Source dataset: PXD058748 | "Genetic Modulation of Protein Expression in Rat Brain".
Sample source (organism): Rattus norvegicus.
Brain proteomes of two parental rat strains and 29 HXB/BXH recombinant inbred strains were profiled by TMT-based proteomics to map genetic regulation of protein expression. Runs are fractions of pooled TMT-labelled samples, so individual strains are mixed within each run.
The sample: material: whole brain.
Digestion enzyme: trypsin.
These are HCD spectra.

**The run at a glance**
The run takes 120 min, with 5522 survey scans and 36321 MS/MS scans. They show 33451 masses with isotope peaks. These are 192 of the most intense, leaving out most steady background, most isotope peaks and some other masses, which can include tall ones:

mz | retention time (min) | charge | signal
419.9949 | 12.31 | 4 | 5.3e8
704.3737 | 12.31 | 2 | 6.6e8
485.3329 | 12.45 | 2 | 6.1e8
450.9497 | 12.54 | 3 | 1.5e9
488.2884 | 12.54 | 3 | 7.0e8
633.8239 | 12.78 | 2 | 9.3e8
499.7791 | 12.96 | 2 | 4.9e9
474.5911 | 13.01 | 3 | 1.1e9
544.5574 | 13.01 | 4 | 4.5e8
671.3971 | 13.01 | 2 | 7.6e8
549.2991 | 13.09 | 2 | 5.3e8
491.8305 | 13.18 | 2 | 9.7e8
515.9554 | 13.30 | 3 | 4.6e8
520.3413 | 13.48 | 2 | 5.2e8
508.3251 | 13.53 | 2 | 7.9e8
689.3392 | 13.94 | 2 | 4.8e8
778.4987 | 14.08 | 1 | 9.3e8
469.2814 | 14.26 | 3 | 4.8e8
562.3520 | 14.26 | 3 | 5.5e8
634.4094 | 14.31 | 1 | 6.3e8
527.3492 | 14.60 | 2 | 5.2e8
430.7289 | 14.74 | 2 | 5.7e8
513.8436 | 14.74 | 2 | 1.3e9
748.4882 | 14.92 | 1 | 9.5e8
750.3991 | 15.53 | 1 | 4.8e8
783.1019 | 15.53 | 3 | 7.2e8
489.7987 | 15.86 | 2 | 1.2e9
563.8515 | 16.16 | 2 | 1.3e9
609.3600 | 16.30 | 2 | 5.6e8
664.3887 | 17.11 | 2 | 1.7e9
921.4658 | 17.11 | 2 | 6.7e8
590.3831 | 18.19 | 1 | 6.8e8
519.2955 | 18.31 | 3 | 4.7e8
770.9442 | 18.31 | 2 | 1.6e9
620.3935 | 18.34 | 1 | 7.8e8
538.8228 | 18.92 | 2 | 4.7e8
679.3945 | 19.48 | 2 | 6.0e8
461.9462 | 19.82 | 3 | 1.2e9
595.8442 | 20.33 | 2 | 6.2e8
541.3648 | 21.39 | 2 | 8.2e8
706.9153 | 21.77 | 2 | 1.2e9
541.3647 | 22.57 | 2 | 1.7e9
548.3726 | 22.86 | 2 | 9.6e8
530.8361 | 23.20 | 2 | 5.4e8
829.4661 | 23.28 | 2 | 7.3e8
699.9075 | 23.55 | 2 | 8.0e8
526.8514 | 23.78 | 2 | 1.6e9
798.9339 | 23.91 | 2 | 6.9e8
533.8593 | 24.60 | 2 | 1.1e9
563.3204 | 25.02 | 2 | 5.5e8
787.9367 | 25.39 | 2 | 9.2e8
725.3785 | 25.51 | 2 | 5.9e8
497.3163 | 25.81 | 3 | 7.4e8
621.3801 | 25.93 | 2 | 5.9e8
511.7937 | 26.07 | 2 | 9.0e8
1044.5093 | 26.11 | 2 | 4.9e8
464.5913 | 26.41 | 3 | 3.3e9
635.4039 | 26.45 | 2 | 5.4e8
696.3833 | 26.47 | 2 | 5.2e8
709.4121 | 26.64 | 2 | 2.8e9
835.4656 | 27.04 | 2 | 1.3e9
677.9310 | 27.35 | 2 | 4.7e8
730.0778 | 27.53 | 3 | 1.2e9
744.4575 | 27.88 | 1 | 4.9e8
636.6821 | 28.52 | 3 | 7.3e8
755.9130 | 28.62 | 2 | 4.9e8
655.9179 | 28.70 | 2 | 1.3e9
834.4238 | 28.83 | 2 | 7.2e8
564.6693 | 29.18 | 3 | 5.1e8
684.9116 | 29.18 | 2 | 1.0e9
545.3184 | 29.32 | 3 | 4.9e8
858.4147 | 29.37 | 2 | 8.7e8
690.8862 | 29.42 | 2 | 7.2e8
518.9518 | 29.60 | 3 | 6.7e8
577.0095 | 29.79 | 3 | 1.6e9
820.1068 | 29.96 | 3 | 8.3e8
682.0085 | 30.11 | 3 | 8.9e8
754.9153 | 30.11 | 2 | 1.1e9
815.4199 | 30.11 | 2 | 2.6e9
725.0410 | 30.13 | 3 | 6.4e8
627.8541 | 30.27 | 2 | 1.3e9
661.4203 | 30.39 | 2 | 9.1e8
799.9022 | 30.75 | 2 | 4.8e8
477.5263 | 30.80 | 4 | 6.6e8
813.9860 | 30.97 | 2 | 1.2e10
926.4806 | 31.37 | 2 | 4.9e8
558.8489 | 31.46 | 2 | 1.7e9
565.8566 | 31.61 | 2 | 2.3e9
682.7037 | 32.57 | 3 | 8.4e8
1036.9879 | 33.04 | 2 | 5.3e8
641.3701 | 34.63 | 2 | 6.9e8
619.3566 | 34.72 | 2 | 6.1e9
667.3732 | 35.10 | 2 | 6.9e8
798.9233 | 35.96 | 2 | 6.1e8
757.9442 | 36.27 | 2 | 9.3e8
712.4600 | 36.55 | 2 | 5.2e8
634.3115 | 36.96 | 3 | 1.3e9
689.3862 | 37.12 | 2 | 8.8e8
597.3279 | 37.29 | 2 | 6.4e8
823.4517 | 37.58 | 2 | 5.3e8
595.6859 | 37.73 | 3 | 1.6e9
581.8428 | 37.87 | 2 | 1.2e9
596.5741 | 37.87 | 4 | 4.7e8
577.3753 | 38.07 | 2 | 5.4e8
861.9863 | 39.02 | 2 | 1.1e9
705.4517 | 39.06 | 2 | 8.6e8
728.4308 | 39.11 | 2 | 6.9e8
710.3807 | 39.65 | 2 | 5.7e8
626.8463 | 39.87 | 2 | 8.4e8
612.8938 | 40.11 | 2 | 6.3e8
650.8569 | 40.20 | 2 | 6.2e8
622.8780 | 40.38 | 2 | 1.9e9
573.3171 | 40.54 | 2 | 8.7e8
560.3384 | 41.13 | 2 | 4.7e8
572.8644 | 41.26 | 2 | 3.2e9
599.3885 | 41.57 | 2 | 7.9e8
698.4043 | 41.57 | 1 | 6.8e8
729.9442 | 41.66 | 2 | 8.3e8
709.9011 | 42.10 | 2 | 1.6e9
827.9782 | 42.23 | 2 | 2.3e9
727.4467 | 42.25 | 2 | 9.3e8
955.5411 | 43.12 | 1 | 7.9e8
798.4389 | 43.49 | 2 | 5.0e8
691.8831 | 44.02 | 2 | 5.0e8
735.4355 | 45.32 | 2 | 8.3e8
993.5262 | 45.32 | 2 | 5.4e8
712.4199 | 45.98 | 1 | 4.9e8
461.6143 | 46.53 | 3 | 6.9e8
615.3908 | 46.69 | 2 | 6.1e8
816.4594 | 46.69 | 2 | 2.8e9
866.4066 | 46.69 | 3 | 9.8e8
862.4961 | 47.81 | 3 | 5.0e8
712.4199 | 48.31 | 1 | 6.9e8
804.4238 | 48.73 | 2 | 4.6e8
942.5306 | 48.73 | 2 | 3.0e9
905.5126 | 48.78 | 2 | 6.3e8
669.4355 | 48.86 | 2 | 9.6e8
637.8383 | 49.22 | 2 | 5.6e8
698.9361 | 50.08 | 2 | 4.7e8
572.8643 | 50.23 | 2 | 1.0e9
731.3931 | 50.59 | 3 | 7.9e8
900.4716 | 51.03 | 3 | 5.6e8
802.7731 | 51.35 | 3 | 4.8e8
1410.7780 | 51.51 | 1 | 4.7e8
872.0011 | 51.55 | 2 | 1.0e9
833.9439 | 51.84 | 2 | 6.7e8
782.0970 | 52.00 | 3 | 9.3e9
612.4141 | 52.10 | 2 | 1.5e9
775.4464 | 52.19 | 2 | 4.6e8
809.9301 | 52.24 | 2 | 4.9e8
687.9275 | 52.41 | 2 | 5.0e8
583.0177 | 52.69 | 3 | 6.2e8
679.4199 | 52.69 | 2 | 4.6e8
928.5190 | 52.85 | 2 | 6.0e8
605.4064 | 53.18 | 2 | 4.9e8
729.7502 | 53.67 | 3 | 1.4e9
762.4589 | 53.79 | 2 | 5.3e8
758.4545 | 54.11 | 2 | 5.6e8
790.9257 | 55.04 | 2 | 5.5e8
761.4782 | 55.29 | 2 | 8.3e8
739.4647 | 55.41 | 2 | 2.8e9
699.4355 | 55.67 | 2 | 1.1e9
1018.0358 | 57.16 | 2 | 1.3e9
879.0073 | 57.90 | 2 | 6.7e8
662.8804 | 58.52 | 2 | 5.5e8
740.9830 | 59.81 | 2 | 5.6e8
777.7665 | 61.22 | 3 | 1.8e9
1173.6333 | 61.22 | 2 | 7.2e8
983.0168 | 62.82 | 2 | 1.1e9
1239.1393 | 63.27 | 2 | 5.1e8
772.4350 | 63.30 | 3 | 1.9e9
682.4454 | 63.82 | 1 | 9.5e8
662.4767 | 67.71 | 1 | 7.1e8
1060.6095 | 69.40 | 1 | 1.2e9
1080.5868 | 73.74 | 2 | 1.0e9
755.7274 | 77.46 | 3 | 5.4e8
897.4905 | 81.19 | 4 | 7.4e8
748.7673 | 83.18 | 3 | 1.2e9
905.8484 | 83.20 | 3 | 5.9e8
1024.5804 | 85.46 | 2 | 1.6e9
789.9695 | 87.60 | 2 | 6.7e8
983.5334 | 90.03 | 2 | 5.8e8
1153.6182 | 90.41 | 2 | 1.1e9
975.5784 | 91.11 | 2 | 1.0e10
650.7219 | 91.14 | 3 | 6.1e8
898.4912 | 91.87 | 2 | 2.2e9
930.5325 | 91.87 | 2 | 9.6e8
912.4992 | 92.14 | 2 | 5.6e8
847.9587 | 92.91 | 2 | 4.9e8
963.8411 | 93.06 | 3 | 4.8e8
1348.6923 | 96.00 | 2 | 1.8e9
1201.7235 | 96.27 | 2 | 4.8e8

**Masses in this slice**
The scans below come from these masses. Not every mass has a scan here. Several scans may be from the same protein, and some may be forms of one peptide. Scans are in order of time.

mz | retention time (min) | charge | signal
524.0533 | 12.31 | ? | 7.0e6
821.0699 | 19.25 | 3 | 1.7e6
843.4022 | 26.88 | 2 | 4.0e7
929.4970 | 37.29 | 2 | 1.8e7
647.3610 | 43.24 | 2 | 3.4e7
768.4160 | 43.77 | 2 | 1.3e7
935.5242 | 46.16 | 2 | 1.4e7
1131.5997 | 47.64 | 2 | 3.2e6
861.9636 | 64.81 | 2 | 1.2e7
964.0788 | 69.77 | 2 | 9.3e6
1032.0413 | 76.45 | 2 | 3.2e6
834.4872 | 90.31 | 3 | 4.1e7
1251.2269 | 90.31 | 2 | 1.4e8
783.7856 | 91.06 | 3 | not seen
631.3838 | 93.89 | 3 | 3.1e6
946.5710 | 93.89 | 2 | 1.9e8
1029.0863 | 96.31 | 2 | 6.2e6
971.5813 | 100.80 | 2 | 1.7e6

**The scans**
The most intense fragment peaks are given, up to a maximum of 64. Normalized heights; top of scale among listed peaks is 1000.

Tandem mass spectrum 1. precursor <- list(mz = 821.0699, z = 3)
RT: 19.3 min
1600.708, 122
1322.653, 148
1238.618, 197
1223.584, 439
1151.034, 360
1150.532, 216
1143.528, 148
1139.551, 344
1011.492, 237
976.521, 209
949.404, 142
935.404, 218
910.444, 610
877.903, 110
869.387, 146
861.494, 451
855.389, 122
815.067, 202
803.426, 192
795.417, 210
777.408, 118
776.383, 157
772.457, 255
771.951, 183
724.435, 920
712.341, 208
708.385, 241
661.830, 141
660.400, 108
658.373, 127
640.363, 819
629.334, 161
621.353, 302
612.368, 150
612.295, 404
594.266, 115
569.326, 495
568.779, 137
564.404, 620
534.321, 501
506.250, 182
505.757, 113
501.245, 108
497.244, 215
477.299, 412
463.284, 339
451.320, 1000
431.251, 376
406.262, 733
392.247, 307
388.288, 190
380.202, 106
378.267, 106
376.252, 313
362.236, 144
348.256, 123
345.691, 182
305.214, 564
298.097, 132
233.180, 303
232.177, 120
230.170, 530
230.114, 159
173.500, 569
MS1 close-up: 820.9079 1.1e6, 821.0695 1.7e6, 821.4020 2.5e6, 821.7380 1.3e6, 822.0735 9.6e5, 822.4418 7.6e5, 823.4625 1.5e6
Proposed peptide: [TMTpro]-SAASSSDTQVSC[Carbamidomethyl]DHC[Carbamidomethyl]LK[TMTpro], 99%
Peaks accounted for: {"451.320": "y1 +K[TMTpro]", "564.404": "y2 +L", "724.435": "y3 +C[Carbamidomethyl]", "861.494": "y4 +H", "431.251": "y4^2", "976.521": "y5 +D", "568.779": "y6^2 +C[Carbamidomethyl]", "1223.584": "y7 +S", "612.295": "y7^2", "1322.653": "y8 +V", "661.830": "y8^2", "776.383": "y10^2 +TQ", "392.247": "b1 +[TMTpro]-S", "463.284": "b2 +A", "534.321": "b3 +A", "621.353": "b4 +S", "708.385": "b5 +S", "795.417": "b6 +S", "910.444": "b7 +D", "1011.492": "b8 +T", "1139.551": "b9 +Q", "1238.618": "b10 +V", "1600.708": "b13 +SC[Carbamidomethyl]D", "869.387": "b14^2 +H", "949.404": "b15^2 +C[Carbamidomethyl]", "777.408": "b6-H2O", "815.067": "p-H2O^3", "230.114": "TQ internal", "298.097": "HC[Carbamidomethyl] internal", "305.214": "tag ion"}

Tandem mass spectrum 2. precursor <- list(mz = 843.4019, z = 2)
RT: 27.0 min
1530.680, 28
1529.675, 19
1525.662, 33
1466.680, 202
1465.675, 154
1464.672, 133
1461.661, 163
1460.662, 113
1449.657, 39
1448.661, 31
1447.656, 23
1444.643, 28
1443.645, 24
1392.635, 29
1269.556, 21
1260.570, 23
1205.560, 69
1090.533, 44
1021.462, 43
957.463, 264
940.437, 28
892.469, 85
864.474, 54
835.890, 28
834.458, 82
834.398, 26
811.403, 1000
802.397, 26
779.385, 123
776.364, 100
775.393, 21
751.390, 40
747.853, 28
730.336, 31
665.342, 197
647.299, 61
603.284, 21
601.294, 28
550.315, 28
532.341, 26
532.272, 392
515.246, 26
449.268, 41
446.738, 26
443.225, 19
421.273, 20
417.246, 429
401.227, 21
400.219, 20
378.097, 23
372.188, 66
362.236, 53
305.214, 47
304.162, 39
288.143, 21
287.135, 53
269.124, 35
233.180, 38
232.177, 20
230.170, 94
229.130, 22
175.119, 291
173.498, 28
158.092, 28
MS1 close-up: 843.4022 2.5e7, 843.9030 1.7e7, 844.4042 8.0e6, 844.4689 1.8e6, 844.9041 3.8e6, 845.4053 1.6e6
Proposed peptide: [TMTpro]-GSTDNLM[Oxidation]DDIER, 99%
Peaks accounted for: {"175.119": "y1 +R", "304.162": "y2 +E", "417.246": "y3 +I", "532.272": "y4 +D", "647.299": "y5 +D", "1021.462": "y8 +NLM[Oxidation]", "362.236": "b1 +[TMTpro]-G", "449.268": "b2 +S", "550.315": "b3 +T", "665.342": "b4 +D", "779.385": "b5 +N", "892.469": "b6 +L", "1269.556": "b9 +M[Oxidation]DD", "158.092": "y1-NH3", "287.135": "y2-NH3", "400.219": "y3-NH3", "515.246": "y4-NH3", "730.336": "y6-CH4SO", "957.463": "y8-CH4SO", "1260.570": "y11-CH4SO", "1090.533": "b8-CH4SO", "1205.560": "b9-CH4SO", "421.273": "a2", "751.390": "a5", "864.474": "a6", "811.403": "p-CH4SO^2", "834.398": "p-H2O^2", "378.097": "M[Oxidation]DD internal", "305.214": "tag ion"}

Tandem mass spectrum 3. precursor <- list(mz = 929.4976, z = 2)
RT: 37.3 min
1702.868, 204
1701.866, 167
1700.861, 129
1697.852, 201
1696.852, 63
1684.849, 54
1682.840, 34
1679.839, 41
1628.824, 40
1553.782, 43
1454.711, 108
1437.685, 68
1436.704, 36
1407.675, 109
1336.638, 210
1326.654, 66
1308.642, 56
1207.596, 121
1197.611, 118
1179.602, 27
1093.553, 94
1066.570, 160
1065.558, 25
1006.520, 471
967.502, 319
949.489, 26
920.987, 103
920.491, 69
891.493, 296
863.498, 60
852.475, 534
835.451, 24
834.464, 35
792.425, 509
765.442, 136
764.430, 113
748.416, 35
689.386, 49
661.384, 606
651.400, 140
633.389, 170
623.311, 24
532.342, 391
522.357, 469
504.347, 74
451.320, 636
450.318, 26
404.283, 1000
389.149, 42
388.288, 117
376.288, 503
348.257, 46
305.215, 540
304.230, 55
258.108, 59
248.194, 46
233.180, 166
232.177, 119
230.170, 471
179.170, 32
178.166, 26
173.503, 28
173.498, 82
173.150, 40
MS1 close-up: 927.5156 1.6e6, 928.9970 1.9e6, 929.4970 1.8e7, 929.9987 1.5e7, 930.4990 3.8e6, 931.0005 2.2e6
Proposed peptide: [TMTpro]-VQEMVDSNEAK[TMTpro], 99%
Peaks accounted for: {"451.320": "y1 +K[TMTpro]", "522.357": "y2 +A", "651.400": "y3 +E", "765.442": "y4 +N", "852.475": "y5 +S", "967.502": "y6 +D", "1066.570": "y7 +V", "1197.611": "y8 +M", "1326.654": "y9 +E", "1454.711": "y10 +Q", "404.283": "b1 +[TMTpro]-V", "532.342": "b2 +Q", "661.384": "b3 +E", "792.425": "b4 +M", "891.493": "b5 +V", "1006.520": "b6 +D", "1093.553": "b7 +S", "1207.596": "b8 +N", "1336.638": "b9 +E", "1407.675": "b10 +A", "748.416": "y4-NH3", "834.464": "y5-H2O", "835.451": "y5-NH3", "949.489": "y6-H2O", "1179.602": "y8-H2O", "1308.642": "y9-H2O", "1436.704": "y10-H2O", "1437.685": "y10-NH3", "376.288": "a1", "504.347": "a2", "633.389": "a3", "764.430": "a4", "863.498": "a5", "1065.558": "a7", "920.491": "p-H2O^2", "920.987": "p-NH3^2", "258.108": "QE internal", "389.149": "QEM internal", "305.215": "tag ion"}

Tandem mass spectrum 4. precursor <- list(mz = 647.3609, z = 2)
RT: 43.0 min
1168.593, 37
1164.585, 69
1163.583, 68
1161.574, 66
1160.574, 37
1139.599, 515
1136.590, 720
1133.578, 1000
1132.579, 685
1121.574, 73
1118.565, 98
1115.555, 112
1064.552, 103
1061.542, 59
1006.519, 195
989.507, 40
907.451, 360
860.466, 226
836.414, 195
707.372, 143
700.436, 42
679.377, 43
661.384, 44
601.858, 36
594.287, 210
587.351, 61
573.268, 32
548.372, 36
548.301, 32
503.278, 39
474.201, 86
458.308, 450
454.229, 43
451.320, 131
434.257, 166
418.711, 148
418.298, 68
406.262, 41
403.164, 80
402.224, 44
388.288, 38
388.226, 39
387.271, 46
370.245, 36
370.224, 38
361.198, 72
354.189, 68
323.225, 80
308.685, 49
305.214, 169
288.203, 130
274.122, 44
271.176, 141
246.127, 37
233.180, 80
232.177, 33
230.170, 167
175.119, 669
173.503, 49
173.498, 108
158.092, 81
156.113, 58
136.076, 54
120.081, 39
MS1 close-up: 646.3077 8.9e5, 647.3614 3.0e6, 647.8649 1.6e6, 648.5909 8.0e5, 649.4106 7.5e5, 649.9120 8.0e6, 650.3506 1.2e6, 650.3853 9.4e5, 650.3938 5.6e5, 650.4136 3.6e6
Proposed peptide: [TMTpro]-EC[Carbamidomethyl]IEAVIR, 99%
Peaks accounted for: {"175.119": "y1 +R", "288.203": "y2 +I", "387.271": "y3 +V", "458.308": "y4 +A", "587.351": "y5 +E", "700.436": "y6 +I", "860.466": "y7 +C[Carbamidomethyl]", "434.257": "b1 +[TMTpro]-E", "594.287": "b2 +C[Carbamidomethyl]", "707.372": "b3 +I", "836.414": "b4 +E", "907.451": "b5 +A", "1006.519": "b6 +V", "158.092": "y1-NH3", "271.176": "y2-NH3", "370.245": "y3-NH3", "406.262": "a1", "679.377": "a3", "403.164": "C[Carbamidomethyl]IE internal", "474.201": "C[Carbamidomethyl]IEA internal", "305.214": "tag ion"}

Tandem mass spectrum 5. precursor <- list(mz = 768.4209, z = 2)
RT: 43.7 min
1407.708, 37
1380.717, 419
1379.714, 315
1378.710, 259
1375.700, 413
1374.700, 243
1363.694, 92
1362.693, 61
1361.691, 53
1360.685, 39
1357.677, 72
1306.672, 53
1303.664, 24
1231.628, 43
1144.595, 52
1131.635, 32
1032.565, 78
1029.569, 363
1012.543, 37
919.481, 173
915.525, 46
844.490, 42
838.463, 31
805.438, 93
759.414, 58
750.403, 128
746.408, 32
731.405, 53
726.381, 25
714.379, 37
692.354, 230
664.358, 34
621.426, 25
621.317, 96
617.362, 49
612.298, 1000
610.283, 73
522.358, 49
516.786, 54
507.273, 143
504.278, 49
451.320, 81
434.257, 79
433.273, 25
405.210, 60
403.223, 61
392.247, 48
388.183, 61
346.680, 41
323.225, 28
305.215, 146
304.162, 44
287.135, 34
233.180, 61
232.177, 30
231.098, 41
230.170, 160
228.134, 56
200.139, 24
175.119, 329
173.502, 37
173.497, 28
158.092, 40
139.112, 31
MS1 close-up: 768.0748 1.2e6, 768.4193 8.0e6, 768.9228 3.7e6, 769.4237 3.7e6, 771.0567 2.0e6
Proposed peptide: [TMTpro]-SDNALNLVTER, 99%
Peaks accounted for: {"175.119": "y1 +R", "304.162": "y2 +E", "405.210": "y3 +T", "504.278": "y4 +V", "617.362": "y5 +L", "731.405": "y6 +N", "844.490": "y7 +L", "915.525": "y8 +A", "1029.569": "y9 +N", "1144.595": "y10 +D", "392.247": "b1 +[TMTpro]-S", "507.273": "b2 +D", "621.317": "b3 +N", "692.354": "b4 +A", "805.438": "b5 +L", "919.481": "b6 +N", "1032.565": "b7 +L", "1131.635": "b8 +V", "158.092": "y1-NH3", "287.135": "y2-NH3", "388.183": "y3-NH3", "714.379": "y6-NH3", "1012.543": "y9-NH3", "664.358": "a4", "759.414": "p-H2O^2", "305.215": "tag ion"}

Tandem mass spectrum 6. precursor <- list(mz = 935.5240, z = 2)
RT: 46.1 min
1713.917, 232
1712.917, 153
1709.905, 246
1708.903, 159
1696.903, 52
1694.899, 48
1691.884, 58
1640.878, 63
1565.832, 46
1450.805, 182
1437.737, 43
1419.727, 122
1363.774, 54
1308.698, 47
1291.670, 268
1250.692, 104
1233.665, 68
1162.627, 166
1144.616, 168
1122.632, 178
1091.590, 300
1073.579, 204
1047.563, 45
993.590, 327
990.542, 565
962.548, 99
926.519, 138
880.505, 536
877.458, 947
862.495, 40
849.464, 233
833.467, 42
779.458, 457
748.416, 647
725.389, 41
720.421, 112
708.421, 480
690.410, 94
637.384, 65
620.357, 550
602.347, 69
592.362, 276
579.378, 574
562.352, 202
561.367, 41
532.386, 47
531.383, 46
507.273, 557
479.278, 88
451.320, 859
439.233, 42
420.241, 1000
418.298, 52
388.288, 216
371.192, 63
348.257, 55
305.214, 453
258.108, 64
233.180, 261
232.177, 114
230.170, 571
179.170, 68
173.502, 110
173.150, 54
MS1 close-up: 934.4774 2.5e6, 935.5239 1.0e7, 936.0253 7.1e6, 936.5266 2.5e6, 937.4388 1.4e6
Proposed peptide: [TMTpro]-DSLQELTAEQK[TMTpro], 99%
Peaks accounted for: {"451.320": "y1 +K[TMTpro]", "579.378": "y2 +Q", "708.421": "y3 +E", "779.458": "y4 +A", "880.505": "y5 +T", "993.590": "y6 +L", "1122.632": "y7 +E", "1250.692": "y8 +Q", "1363.774": "y9 +L", "1450.805": "y10 +S", "420.241": "b1 +[TMTpro]-D", "507.273": "b2 +S", "620.357": "b3 +L", "748.416": "b4 +Q", "877.458": "b5 +E", "990.542": "b6 +L", "1091.590": "b7 +T", "1162.627": "b8 +A", "1291.670": "b9 +E", "1419.727": "b10 +Q", "561.367": "y2-H2O", "562.352": "y2-NH3", "690.410": "y3-H2O", "862.495": "y5-H2O", "1233.665": "y8-NH3", "602.347": "b3-H2O", "1073.579": "b7-H2O", "1144.616": "b8-H2O", "479.278": "a2", "592.362": "a3", "720.421": "a4", "849.464": "a5", "962.548": "a6", "926.519": "p-H2O^2", "258.108": "QE internal", "371.192": "LQE internal", "305.214": "tag ion"}

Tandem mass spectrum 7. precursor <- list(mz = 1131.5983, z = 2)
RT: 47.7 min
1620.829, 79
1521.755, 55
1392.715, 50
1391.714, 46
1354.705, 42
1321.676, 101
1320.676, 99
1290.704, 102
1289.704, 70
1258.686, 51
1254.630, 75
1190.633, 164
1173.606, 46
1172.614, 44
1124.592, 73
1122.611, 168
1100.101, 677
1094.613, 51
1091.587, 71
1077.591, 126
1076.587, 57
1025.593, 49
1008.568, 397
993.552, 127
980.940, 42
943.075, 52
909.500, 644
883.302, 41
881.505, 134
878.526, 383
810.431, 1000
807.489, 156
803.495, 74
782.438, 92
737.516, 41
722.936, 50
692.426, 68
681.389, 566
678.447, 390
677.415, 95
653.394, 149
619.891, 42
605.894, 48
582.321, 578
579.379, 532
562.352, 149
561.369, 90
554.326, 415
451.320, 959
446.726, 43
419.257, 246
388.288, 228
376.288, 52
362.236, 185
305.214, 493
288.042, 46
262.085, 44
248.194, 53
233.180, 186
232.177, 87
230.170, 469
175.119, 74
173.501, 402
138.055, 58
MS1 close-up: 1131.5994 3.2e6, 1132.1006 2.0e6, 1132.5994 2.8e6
Proposed peptide: [TMTpro]-GGYVEVVNM[Oxidation]DAEVQK[TMTpro], 99%
Peaks accounted for: {"451.320": "y1 +K[TMTpro]", "579.379": "y2 +Q", "678.447": "y3 +V", "807.489": "y4 +E", "878.526": "y5 +A", "993.552": "y6 +D", "1254.630": "y8 +NM[Oxidation]", "362.236": "b1 +[TMTpro]-G", "419.257": "b2 +G", "582.321": "b3 +Y", "681.389": "b4 +V", "810.431": "b5 +E", "909.500": "b6 +V", "1008.568": "b7 +V", "1122.611": "b8 +N", "561.369": "y2-H2O", "562.352": "y2-NH3", "1076.587": "y7-CH4SO", "1190.633": "y8-CH4SO", "1289.704": "y9-CH4SO", "1320.676": "b10-CH4SO", "1391.714": "b11-CH4SO", "554.326": "a3", "653.394": "a4", "782.438": "a5", "881.505": "a6", "1094.613": "a8", "262.085": "NM[Oxidation] internal", "305.214": "tag ion", "1290.704": "y9-CH4SO 13C", "1321.676": "b10-CH4SO 13C", "1392.715": "b11-CH4SO 13C"}

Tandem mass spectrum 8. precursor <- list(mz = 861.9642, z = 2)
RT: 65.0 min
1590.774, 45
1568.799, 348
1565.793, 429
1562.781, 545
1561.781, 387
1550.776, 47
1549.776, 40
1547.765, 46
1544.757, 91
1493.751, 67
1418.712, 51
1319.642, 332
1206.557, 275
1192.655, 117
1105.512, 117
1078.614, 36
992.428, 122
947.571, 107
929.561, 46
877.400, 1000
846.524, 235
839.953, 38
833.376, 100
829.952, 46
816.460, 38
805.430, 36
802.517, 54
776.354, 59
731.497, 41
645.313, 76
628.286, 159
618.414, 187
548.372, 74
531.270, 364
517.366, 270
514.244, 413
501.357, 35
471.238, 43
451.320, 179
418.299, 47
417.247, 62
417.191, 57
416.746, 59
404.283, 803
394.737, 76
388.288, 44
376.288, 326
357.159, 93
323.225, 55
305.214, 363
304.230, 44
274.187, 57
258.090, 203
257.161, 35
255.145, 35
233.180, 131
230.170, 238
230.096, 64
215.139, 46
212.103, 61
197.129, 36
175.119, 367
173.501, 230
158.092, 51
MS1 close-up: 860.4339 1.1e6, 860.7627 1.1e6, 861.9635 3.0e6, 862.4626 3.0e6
Proposed peptide: [TMTpro]-VLTLDTMNPC[Carbamidomethyl]VR, 99%
Peaks accounted for: {"175.119": "y1 +R", "274.187": "y2 +V", "531.270": "y4 +PC[Carbamidomethyl]", "645.313": "y5 +N", "776.354": "y6 +M", "877.400": "y7 +T", "992.428": "y8 +D", "1105.512": "y9 +L", "1206.557": "y10 +T", "1319.642": "y11 +L", "404.283": "b1 +[TMTpro]-V", "517.366": "b2 +L", "618.414": "b3 +T", "731.497": "b4 +L", "846.524": "b5 +D", "947.571": "b6 +T", "1078.614": "b7 +M", "1192.655": "b8 +N", "158.092": "y1-NH3", "257.161": "y2-NH3", "417.191": "y3-NH3", "514.244": "y4-NH3", "628.286": "y5-NH3", "929.561": "b6-H2O", "376.288": "a1", "197.129": "LT-H2O internal", "212.103": "NP internal", "215.139": "LT internal", "230.096": "PC[Carbamidomethyl]-CO internal", "258.090": "PC[Carbamidomethyl] internal", "357.159": "PC[Carbamidomethyl]V internal", "305.214": "tag ion"}

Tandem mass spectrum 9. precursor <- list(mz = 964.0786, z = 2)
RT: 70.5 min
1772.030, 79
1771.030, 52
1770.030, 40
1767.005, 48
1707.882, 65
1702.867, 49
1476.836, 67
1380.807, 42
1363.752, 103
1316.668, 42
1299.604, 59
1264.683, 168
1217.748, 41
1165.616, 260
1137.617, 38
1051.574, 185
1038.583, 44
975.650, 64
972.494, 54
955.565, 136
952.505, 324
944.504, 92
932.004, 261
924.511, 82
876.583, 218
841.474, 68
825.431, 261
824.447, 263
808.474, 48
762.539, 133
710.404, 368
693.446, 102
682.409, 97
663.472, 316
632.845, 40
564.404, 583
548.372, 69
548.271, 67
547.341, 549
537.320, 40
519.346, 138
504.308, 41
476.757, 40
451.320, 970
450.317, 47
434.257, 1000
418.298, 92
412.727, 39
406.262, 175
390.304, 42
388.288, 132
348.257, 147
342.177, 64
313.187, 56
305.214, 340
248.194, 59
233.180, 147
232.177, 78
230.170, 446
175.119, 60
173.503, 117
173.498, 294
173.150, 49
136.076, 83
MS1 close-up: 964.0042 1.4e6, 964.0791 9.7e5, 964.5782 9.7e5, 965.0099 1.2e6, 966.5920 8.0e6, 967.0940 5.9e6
Proposed peptide: [TMTpro]-EIYNQVNVVLK[TMTpro], 99%
Peaks accounted for: {"451.320": "y1 +K[TMTpro]", "564.404": "y2 +L", "663.472": "y3 +V", "762.539": "y4 +V", "876.583": "y5 +N", "975.650": "y6 +V", "1217.748": "y8 +NQ", "1380.807": "y9 +Y", "434.257": "b1 +[TMTpro]-E", "547.341": "b2 +I", "710.404": "b3 +Y", "824.447": "b4 +N", "952.505": "b5 +Q", "1051.574": "b6 +V", "1165.616": "b7 +N", "1264.683": "b8 +V", "1363.752": "b9 +V", "1476.836": "b10 +L", "406.262": "a1", "519.346": "a2", "682.409": "a3", "924.511": "a5", "1137.617": "a7", "955.565": "p-NH3^2", "313.187": "VNV internal", "342.177": "NQV internal", "136.076": "immonium Y", "305.214": "tag ion"}

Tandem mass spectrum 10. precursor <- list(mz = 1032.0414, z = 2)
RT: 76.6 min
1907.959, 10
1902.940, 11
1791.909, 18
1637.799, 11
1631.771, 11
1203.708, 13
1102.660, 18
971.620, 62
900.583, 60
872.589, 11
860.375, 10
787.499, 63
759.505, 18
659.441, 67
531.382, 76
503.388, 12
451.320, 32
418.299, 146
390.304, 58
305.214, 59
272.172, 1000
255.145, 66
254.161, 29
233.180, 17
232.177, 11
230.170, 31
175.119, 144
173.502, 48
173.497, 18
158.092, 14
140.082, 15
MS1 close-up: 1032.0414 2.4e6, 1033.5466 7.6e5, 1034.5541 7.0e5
Proposed peptide: [TMTpro]-LLQQLAMTGTEEGDPR, 99%
Peaks accounted for: {"175.119": "y1 +R", "272.172": "y2 +P", "860.375": "y8", "418.299": "b1 +[TMTpro]-L", "531.382": "b2 +L", "659.441": "b3 +Q", "787.499": "b4 +Q", "900.583": "b5 +L", "971.620": "b6 +A", "1102.660": "b7 +M", "1203.708": "b8 +T", "1791.909": "b14", "158.092": "y1-NH3", "254.161": "y2-H2O", "255.145": "y2-NH3", "390.304": "a1", "503.388": "a2", "759.505": "a4", "872.589": "a5", "305.214": "tag ion"}

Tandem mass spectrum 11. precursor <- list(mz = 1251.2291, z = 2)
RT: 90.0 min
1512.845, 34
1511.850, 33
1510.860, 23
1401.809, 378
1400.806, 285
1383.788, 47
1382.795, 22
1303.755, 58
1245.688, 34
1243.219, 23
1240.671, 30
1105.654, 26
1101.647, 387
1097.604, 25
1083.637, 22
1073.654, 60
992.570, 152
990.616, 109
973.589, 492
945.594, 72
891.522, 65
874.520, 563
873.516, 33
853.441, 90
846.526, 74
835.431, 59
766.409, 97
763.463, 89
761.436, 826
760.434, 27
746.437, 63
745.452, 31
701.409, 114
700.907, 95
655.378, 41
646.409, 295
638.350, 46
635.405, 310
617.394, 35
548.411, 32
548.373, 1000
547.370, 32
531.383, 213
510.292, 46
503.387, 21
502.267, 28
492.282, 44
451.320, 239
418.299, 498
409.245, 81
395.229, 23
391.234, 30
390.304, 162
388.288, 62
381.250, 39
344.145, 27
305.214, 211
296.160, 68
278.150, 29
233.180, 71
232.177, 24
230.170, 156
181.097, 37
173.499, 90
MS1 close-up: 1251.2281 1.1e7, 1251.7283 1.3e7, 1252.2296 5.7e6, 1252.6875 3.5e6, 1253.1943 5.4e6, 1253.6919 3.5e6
Proposed peptide: [TMTpro]-LLDDLVQPPTITQQSPK[TMTpro], 99%
Peaks accounted for: {"451.320": "y1 +K[TMTpro]", "548.373": "y2 +P", "635.405": "y3 +S", "763.463": "y4 +Q", "891.522": "y5 +Q", "992.570": "y6 +T", "1105.654": "y7 +I", "1303.755": "y9 +PT", "1400.806": "y10 +P", "700.907": "y10^2", "418.299": "b1 +[TMTpro]-L", "531.383": "b2 +L", "646.409": "b3 +D", "761.436": "b4 +D", "874.520": "b5 +L", "973.589": "b6 +V", "1101.647": "b7 +Q", "617.394": "y3-H2O", "745.452": "y4-H2O", "746.437": "y4-NH3", "873.516": "y5-H2O", "1382.795": "y10-H2O", "1383.788": "y10-NH3", "1510.860": "y11-H2O", "1511.850": "y11-NH3", "1083.637": "b7-H2O", "390.304": "a1", "503.387": "a2", "846.526": "a5", "945.594": "a6", "1073.654": "a7", "278.150": "PPT-H2O internal", "296.160": "PPT internal", "344.145": "LDD internal", "409.245": "PPTI internal", "510.292": "PPTIT internal", "638.350": "PPTITQ internal", "305.214": "tag ion", "701.409": "y10^2 13C", "1401.809": "y10 13C", "1512.845": "y11-NH3 13C"}

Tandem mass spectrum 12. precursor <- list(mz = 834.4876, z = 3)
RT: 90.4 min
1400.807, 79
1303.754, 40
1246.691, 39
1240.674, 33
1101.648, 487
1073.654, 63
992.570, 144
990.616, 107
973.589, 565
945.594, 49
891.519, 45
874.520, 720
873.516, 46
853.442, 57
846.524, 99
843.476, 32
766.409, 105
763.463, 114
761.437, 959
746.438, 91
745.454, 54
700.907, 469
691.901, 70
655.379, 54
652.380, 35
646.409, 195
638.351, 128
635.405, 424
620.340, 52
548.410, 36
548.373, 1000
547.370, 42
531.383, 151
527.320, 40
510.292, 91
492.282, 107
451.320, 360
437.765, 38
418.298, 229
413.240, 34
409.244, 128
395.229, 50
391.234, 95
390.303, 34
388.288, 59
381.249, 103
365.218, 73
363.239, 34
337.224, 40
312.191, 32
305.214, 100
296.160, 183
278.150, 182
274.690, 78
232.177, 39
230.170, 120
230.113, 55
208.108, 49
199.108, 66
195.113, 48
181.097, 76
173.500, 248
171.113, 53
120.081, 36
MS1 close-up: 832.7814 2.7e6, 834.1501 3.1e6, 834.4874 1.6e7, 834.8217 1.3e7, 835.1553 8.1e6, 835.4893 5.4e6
The same neutral mass as scan 11, at another charge and at about the same time. The peaks in common include scan 11's y2, y3, y4, y5, y6, y9, y10 and y10^2.
Proposed peptide: [TMTpro]-LLDDLVQPPTITQQSPK[TMTpro], 99%
Peaks accounted for: {"451.320": "y1 +K[TMTpro]", "548.373": "y2 +P", "274.690": "y2^2", "635.405": "y3 +S", "763.463": "y4 +Q", "891.519": "y5 +Q", "992.570": "y6 +T", "1303.754": "y9 +PTI", "652.380": "y9^2", "1400.807": "y10 +P", "700.907": "y10^2", "418.298": "b1 +[TMTpro]-L", "531.383": "b2 +L", "646.409": "b3 +D", "761.437": "b4 +D", "874.520": "b5 +L", "973.589": "b6 +V", "1101.648": "b7 +Q", "745.454": "y4-H2O", "746.438": "y4-NH3", "873.516": "y5-H2O", "691.901": "y10-H2O^2", "390.303": "a1", "846.524": "a5", "945.594": "a6", "1073.654": "a7", "171.113": "PT-CO internal", "181.097": "PT-H2O internal", "195.113": "PP internal", "199.108": "PT internal", "230.113": "TQ internal", "278.150": "PPT-H2O internal", "296.160": "PPT internal", "312.191": "PTI internal", "409.244": "PPTI internal", "413.240": "PTIT internal", "510.292": "PPTIT internal", "638.351": "PPTITQ internal", "305.214": "tag ion"}

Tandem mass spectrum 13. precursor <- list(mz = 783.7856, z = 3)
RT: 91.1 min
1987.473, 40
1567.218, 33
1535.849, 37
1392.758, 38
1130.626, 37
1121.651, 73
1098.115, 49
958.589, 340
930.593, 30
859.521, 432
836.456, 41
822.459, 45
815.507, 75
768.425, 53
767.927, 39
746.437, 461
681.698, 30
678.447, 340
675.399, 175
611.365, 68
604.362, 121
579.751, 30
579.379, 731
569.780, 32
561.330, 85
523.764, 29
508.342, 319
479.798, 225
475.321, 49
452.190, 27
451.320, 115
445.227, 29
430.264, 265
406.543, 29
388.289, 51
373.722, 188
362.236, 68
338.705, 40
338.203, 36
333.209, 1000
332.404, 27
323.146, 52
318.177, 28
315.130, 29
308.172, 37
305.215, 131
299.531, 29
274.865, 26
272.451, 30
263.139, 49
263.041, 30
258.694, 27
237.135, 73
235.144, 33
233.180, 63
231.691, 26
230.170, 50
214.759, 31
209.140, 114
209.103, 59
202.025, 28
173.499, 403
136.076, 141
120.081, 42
Proposed peptide: [TMTpro]-GLEAALVYVENAHVAGK[TMTpro], 99%
Peaks accounted for: {"451.320": "y1 +K[TMTpro]", "508.342": "y2 +G", "579.379": "y3 +A", "678.447": "y4 +V", "815.507": "y5 +H", "362.236": "b1 +[TMTpro]-G", "475.321": "b2 +L", "604.362": "b3 +E", "675.399": "b4 +A", "746.437": "b5 +A", "859.521": "b6 +L", "958.589": "b7 +V", "1121.651": "b8 +Y", "836.456": "b13^2", "930.593": "a7", "209.103": "AH internal", "209.140": "HV-CO internal", "235.144": "VY-CO internal", "237.135": "HV internal", "263.139": "VY internal", "308.172": "AHV internal", "315.130": "ENA internal", "323.146": "NAH internal", "452.190": "ENAH internal", "136.076": "immonium Y", "305.215": "tag ion"}

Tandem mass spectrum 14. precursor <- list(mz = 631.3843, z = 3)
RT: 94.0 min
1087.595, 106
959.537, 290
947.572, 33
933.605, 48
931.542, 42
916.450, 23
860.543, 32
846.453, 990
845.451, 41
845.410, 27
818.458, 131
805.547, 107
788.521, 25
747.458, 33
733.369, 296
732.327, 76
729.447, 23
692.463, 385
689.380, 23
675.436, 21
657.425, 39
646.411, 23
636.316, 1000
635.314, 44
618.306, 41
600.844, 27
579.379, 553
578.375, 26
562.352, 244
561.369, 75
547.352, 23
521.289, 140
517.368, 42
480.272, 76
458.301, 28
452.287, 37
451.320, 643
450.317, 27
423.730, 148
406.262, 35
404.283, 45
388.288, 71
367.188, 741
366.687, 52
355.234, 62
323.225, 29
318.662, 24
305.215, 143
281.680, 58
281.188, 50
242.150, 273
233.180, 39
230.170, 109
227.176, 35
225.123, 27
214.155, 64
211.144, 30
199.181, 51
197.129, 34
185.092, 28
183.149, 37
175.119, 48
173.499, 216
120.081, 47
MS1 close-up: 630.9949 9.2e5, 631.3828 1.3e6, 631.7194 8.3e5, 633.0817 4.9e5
Proposed peptide: [TMTpro]-TDDPLLQLLQK[TMTpro], 99%
Peaks accounted for: {"451.320": "y1 +K[TMTpro]", "579.379": "y2 +Q", "692.463": "y3 +L", "805.547": "y4 +L", "933.605": "y5 +Q", "406.262": "b1 +[TMTpro]-T", "521.289": "b2 +D", "636.316": "b3 +D", "733.369": "b4 +P", "846.453": "b5 +L", "959.537": "b6 +L", "1087.595": "b7 +Q", "561.369": "y2-H2O", "562.352": "y2-NH3", "281.680": "y2-NH3^2", "675.436": "y3-NH3", "788.521": "y4-NH3", "618.306": "b3-H2O", "818.458": "a5", "931.542": "a6", "183.149": "PL-CO internal", "199.181": "LL-CO internal", "211.144": "PL internal", "214.155": "LQ-CO internal", "227.176": "LL internal", "242.150": "LQ internal", "355.234": "LLQ internal", "452.287": "PLLQ internal", "305.215": "tag ion"}

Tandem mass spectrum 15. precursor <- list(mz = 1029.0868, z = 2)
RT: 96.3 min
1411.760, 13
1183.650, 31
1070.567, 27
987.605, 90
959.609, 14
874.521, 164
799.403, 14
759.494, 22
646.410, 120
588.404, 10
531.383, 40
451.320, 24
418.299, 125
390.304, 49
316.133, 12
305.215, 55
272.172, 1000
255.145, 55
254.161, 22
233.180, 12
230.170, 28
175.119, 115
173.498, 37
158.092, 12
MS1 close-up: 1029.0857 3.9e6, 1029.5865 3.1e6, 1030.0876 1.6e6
Proposed peptide: [TMTpro]-ILDIDIPMSVGVIDPR, 99%
Peaks accounted for: {"175.119": "y1 +R", "272.172": "y2 +P", "1070.567": "y10", "1183.650": "y11 +I", "1411.760": "y13 +ID", "418.299": "b1 +[TMTpro]-I", "531.383": "b2 +L", "646.410": "b3 +D", "759.494": "b4 +I", "874.521": "b5 +D", "987.605": "b6 +I", "158.092": "y1-NH3", "254.161": "y2-H2O", "255.145": "y2-NH3", "390.304": "a1", "959.609": "a6", "316.133": "PMS internal", "305.215": "tag ion"}

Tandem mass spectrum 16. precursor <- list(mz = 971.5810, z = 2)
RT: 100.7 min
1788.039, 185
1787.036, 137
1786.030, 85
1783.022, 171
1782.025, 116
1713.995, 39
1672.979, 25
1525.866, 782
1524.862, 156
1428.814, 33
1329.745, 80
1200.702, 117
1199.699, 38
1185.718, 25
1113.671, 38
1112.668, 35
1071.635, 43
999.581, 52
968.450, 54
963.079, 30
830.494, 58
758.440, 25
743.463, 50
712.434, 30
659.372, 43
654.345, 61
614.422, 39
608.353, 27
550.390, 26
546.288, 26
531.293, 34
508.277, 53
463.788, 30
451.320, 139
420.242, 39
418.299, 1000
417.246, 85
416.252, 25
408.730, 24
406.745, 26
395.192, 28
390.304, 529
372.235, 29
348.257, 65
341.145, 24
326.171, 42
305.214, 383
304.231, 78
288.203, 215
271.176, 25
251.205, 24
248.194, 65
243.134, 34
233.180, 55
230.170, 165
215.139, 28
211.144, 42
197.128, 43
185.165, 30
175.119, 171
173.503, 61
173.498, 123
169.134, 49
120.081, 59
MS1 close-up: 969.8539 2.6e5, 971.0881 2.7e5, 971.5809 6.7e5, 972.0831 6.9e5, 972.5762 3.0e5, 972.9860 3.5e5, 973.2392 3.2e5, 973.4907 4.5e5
Proposed peptide: [TMTpro]-LPVESIQIVLEELR, 99%
Peaks accounted for: {"175.119": "y1 +R", "288.203": "y2 +L", "417.246": "y3 +E", "546.288": "y4 +E", "659.372": "y5 +L", "758.440": "y6 +V", "999.581": "y8 +QI", "1112.668": "y9 +I", "1199.699": "y10 +S", "1524.862": "y13 +PVE", "418.299": "b1 +[TMTpro]-L", "614.422": "b3 +PV", "743.463": "b4 +E", "830.494": "b5 +S", "1071.635": "b7 +IQ", "271.176": "y2-NH3", "390.304": "a1", "169.134": "PV-CO internal", "197.128": "PV internal", "215.139": "LE-CO internal", "243.134": "LE internal", "326.171": "PVE internal", "654.345": "PVESIQ internal", "305.214": "tag ion", "1113.671": "y9 13C"}

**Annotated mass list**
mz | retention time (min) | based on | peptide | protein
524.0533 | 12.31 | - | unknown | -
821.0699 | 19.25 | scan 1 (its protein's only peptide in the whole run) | [TMTpro]-SAASSSDTQVSC[Carbamidomethyl]DHC[Carbamidomethyl]LK[TMTpro] | Trim25 (rests on one peptide)
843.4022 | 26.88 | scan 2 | [TMTpro]-GSTDNLM[Oxidation]DDIER | Cct8
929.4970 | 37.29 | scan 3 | [TMTpro]-VQEMVDSNEAK[TMTpro] | Gapvd1
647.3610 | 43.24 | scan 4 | [TMTpro]-EC[Carbamidomethyl]IEAVIR | Gpt
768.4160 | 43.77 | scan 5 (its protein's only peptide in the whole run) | [TMTpro]-SDNALNLVTER | Prickle1 (rests on one peptide)
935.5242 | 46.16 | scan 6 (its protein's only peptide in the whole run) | [TMTpro]-DSLQELTAEQK[TMTpro] | Nup88 (rests on one peptide)
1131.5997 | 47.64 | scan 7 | [TMTpro]-GGYVEVVNM[Oxidation]DAEVQK[TMTpro] | Gpt
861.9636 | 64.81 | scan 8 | [TMTpro]-VLTLDTMNPC[Carbamidomethyl]VR | Gpt
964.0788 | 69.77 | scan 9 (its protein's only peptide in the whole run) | [TMTpro]-EIYNQVNVVLK[TMTpro] | Cyrib (rests on one peptide)
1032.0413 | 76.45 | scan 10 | [TMTpro]-LLQQLAMTGTEEGDPR | Gapvd1
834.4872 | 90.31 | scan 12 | [TMTpro]-LLDDLVQPPTITQQSPK[TMTpro] | Nrcam
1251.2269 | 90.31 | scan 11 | [TMTpro]-LLDDLVQPPTITQQSPK[TMTpro] | Nrcam
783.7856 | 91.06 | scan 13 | [TMTpro]-GLEAALVYVENAHVAGK[TMTpro] | Ckap5
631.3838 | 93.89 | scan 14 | [TMTpro]-TDDPLLQLLQK[TMTpro] | Dcps
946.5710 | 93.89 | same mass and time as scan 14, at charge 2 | [TMTpro]-TDDPLLQLLQK[TMTpro] | Dcps
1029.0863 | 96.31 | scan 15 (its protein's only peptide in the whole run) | [TMTpro]-ILDIDIPMSVGVIDPR | Tfcp2 (rests on one peptide)
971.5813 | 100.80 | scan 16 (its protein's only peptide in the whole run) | [TMTpro]-LPVESIQIVLEELR | Vps25 (rests on one peptide)

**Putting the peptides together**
- Scans 3 and 10: 2 peptides of GTPase activating protein and VPS9 domains 1 (Gapvd1, A0A8I5Y674). These scans cover residues 247-257 and 347-362 of its 1457 residues.
- Scans 4, 7 and 8: 3 peptides of Alanine aminotransferase 1 (Gpt, P25409). These scans cover residues 20-31, 253-260 and 324-338 of its 496 residues.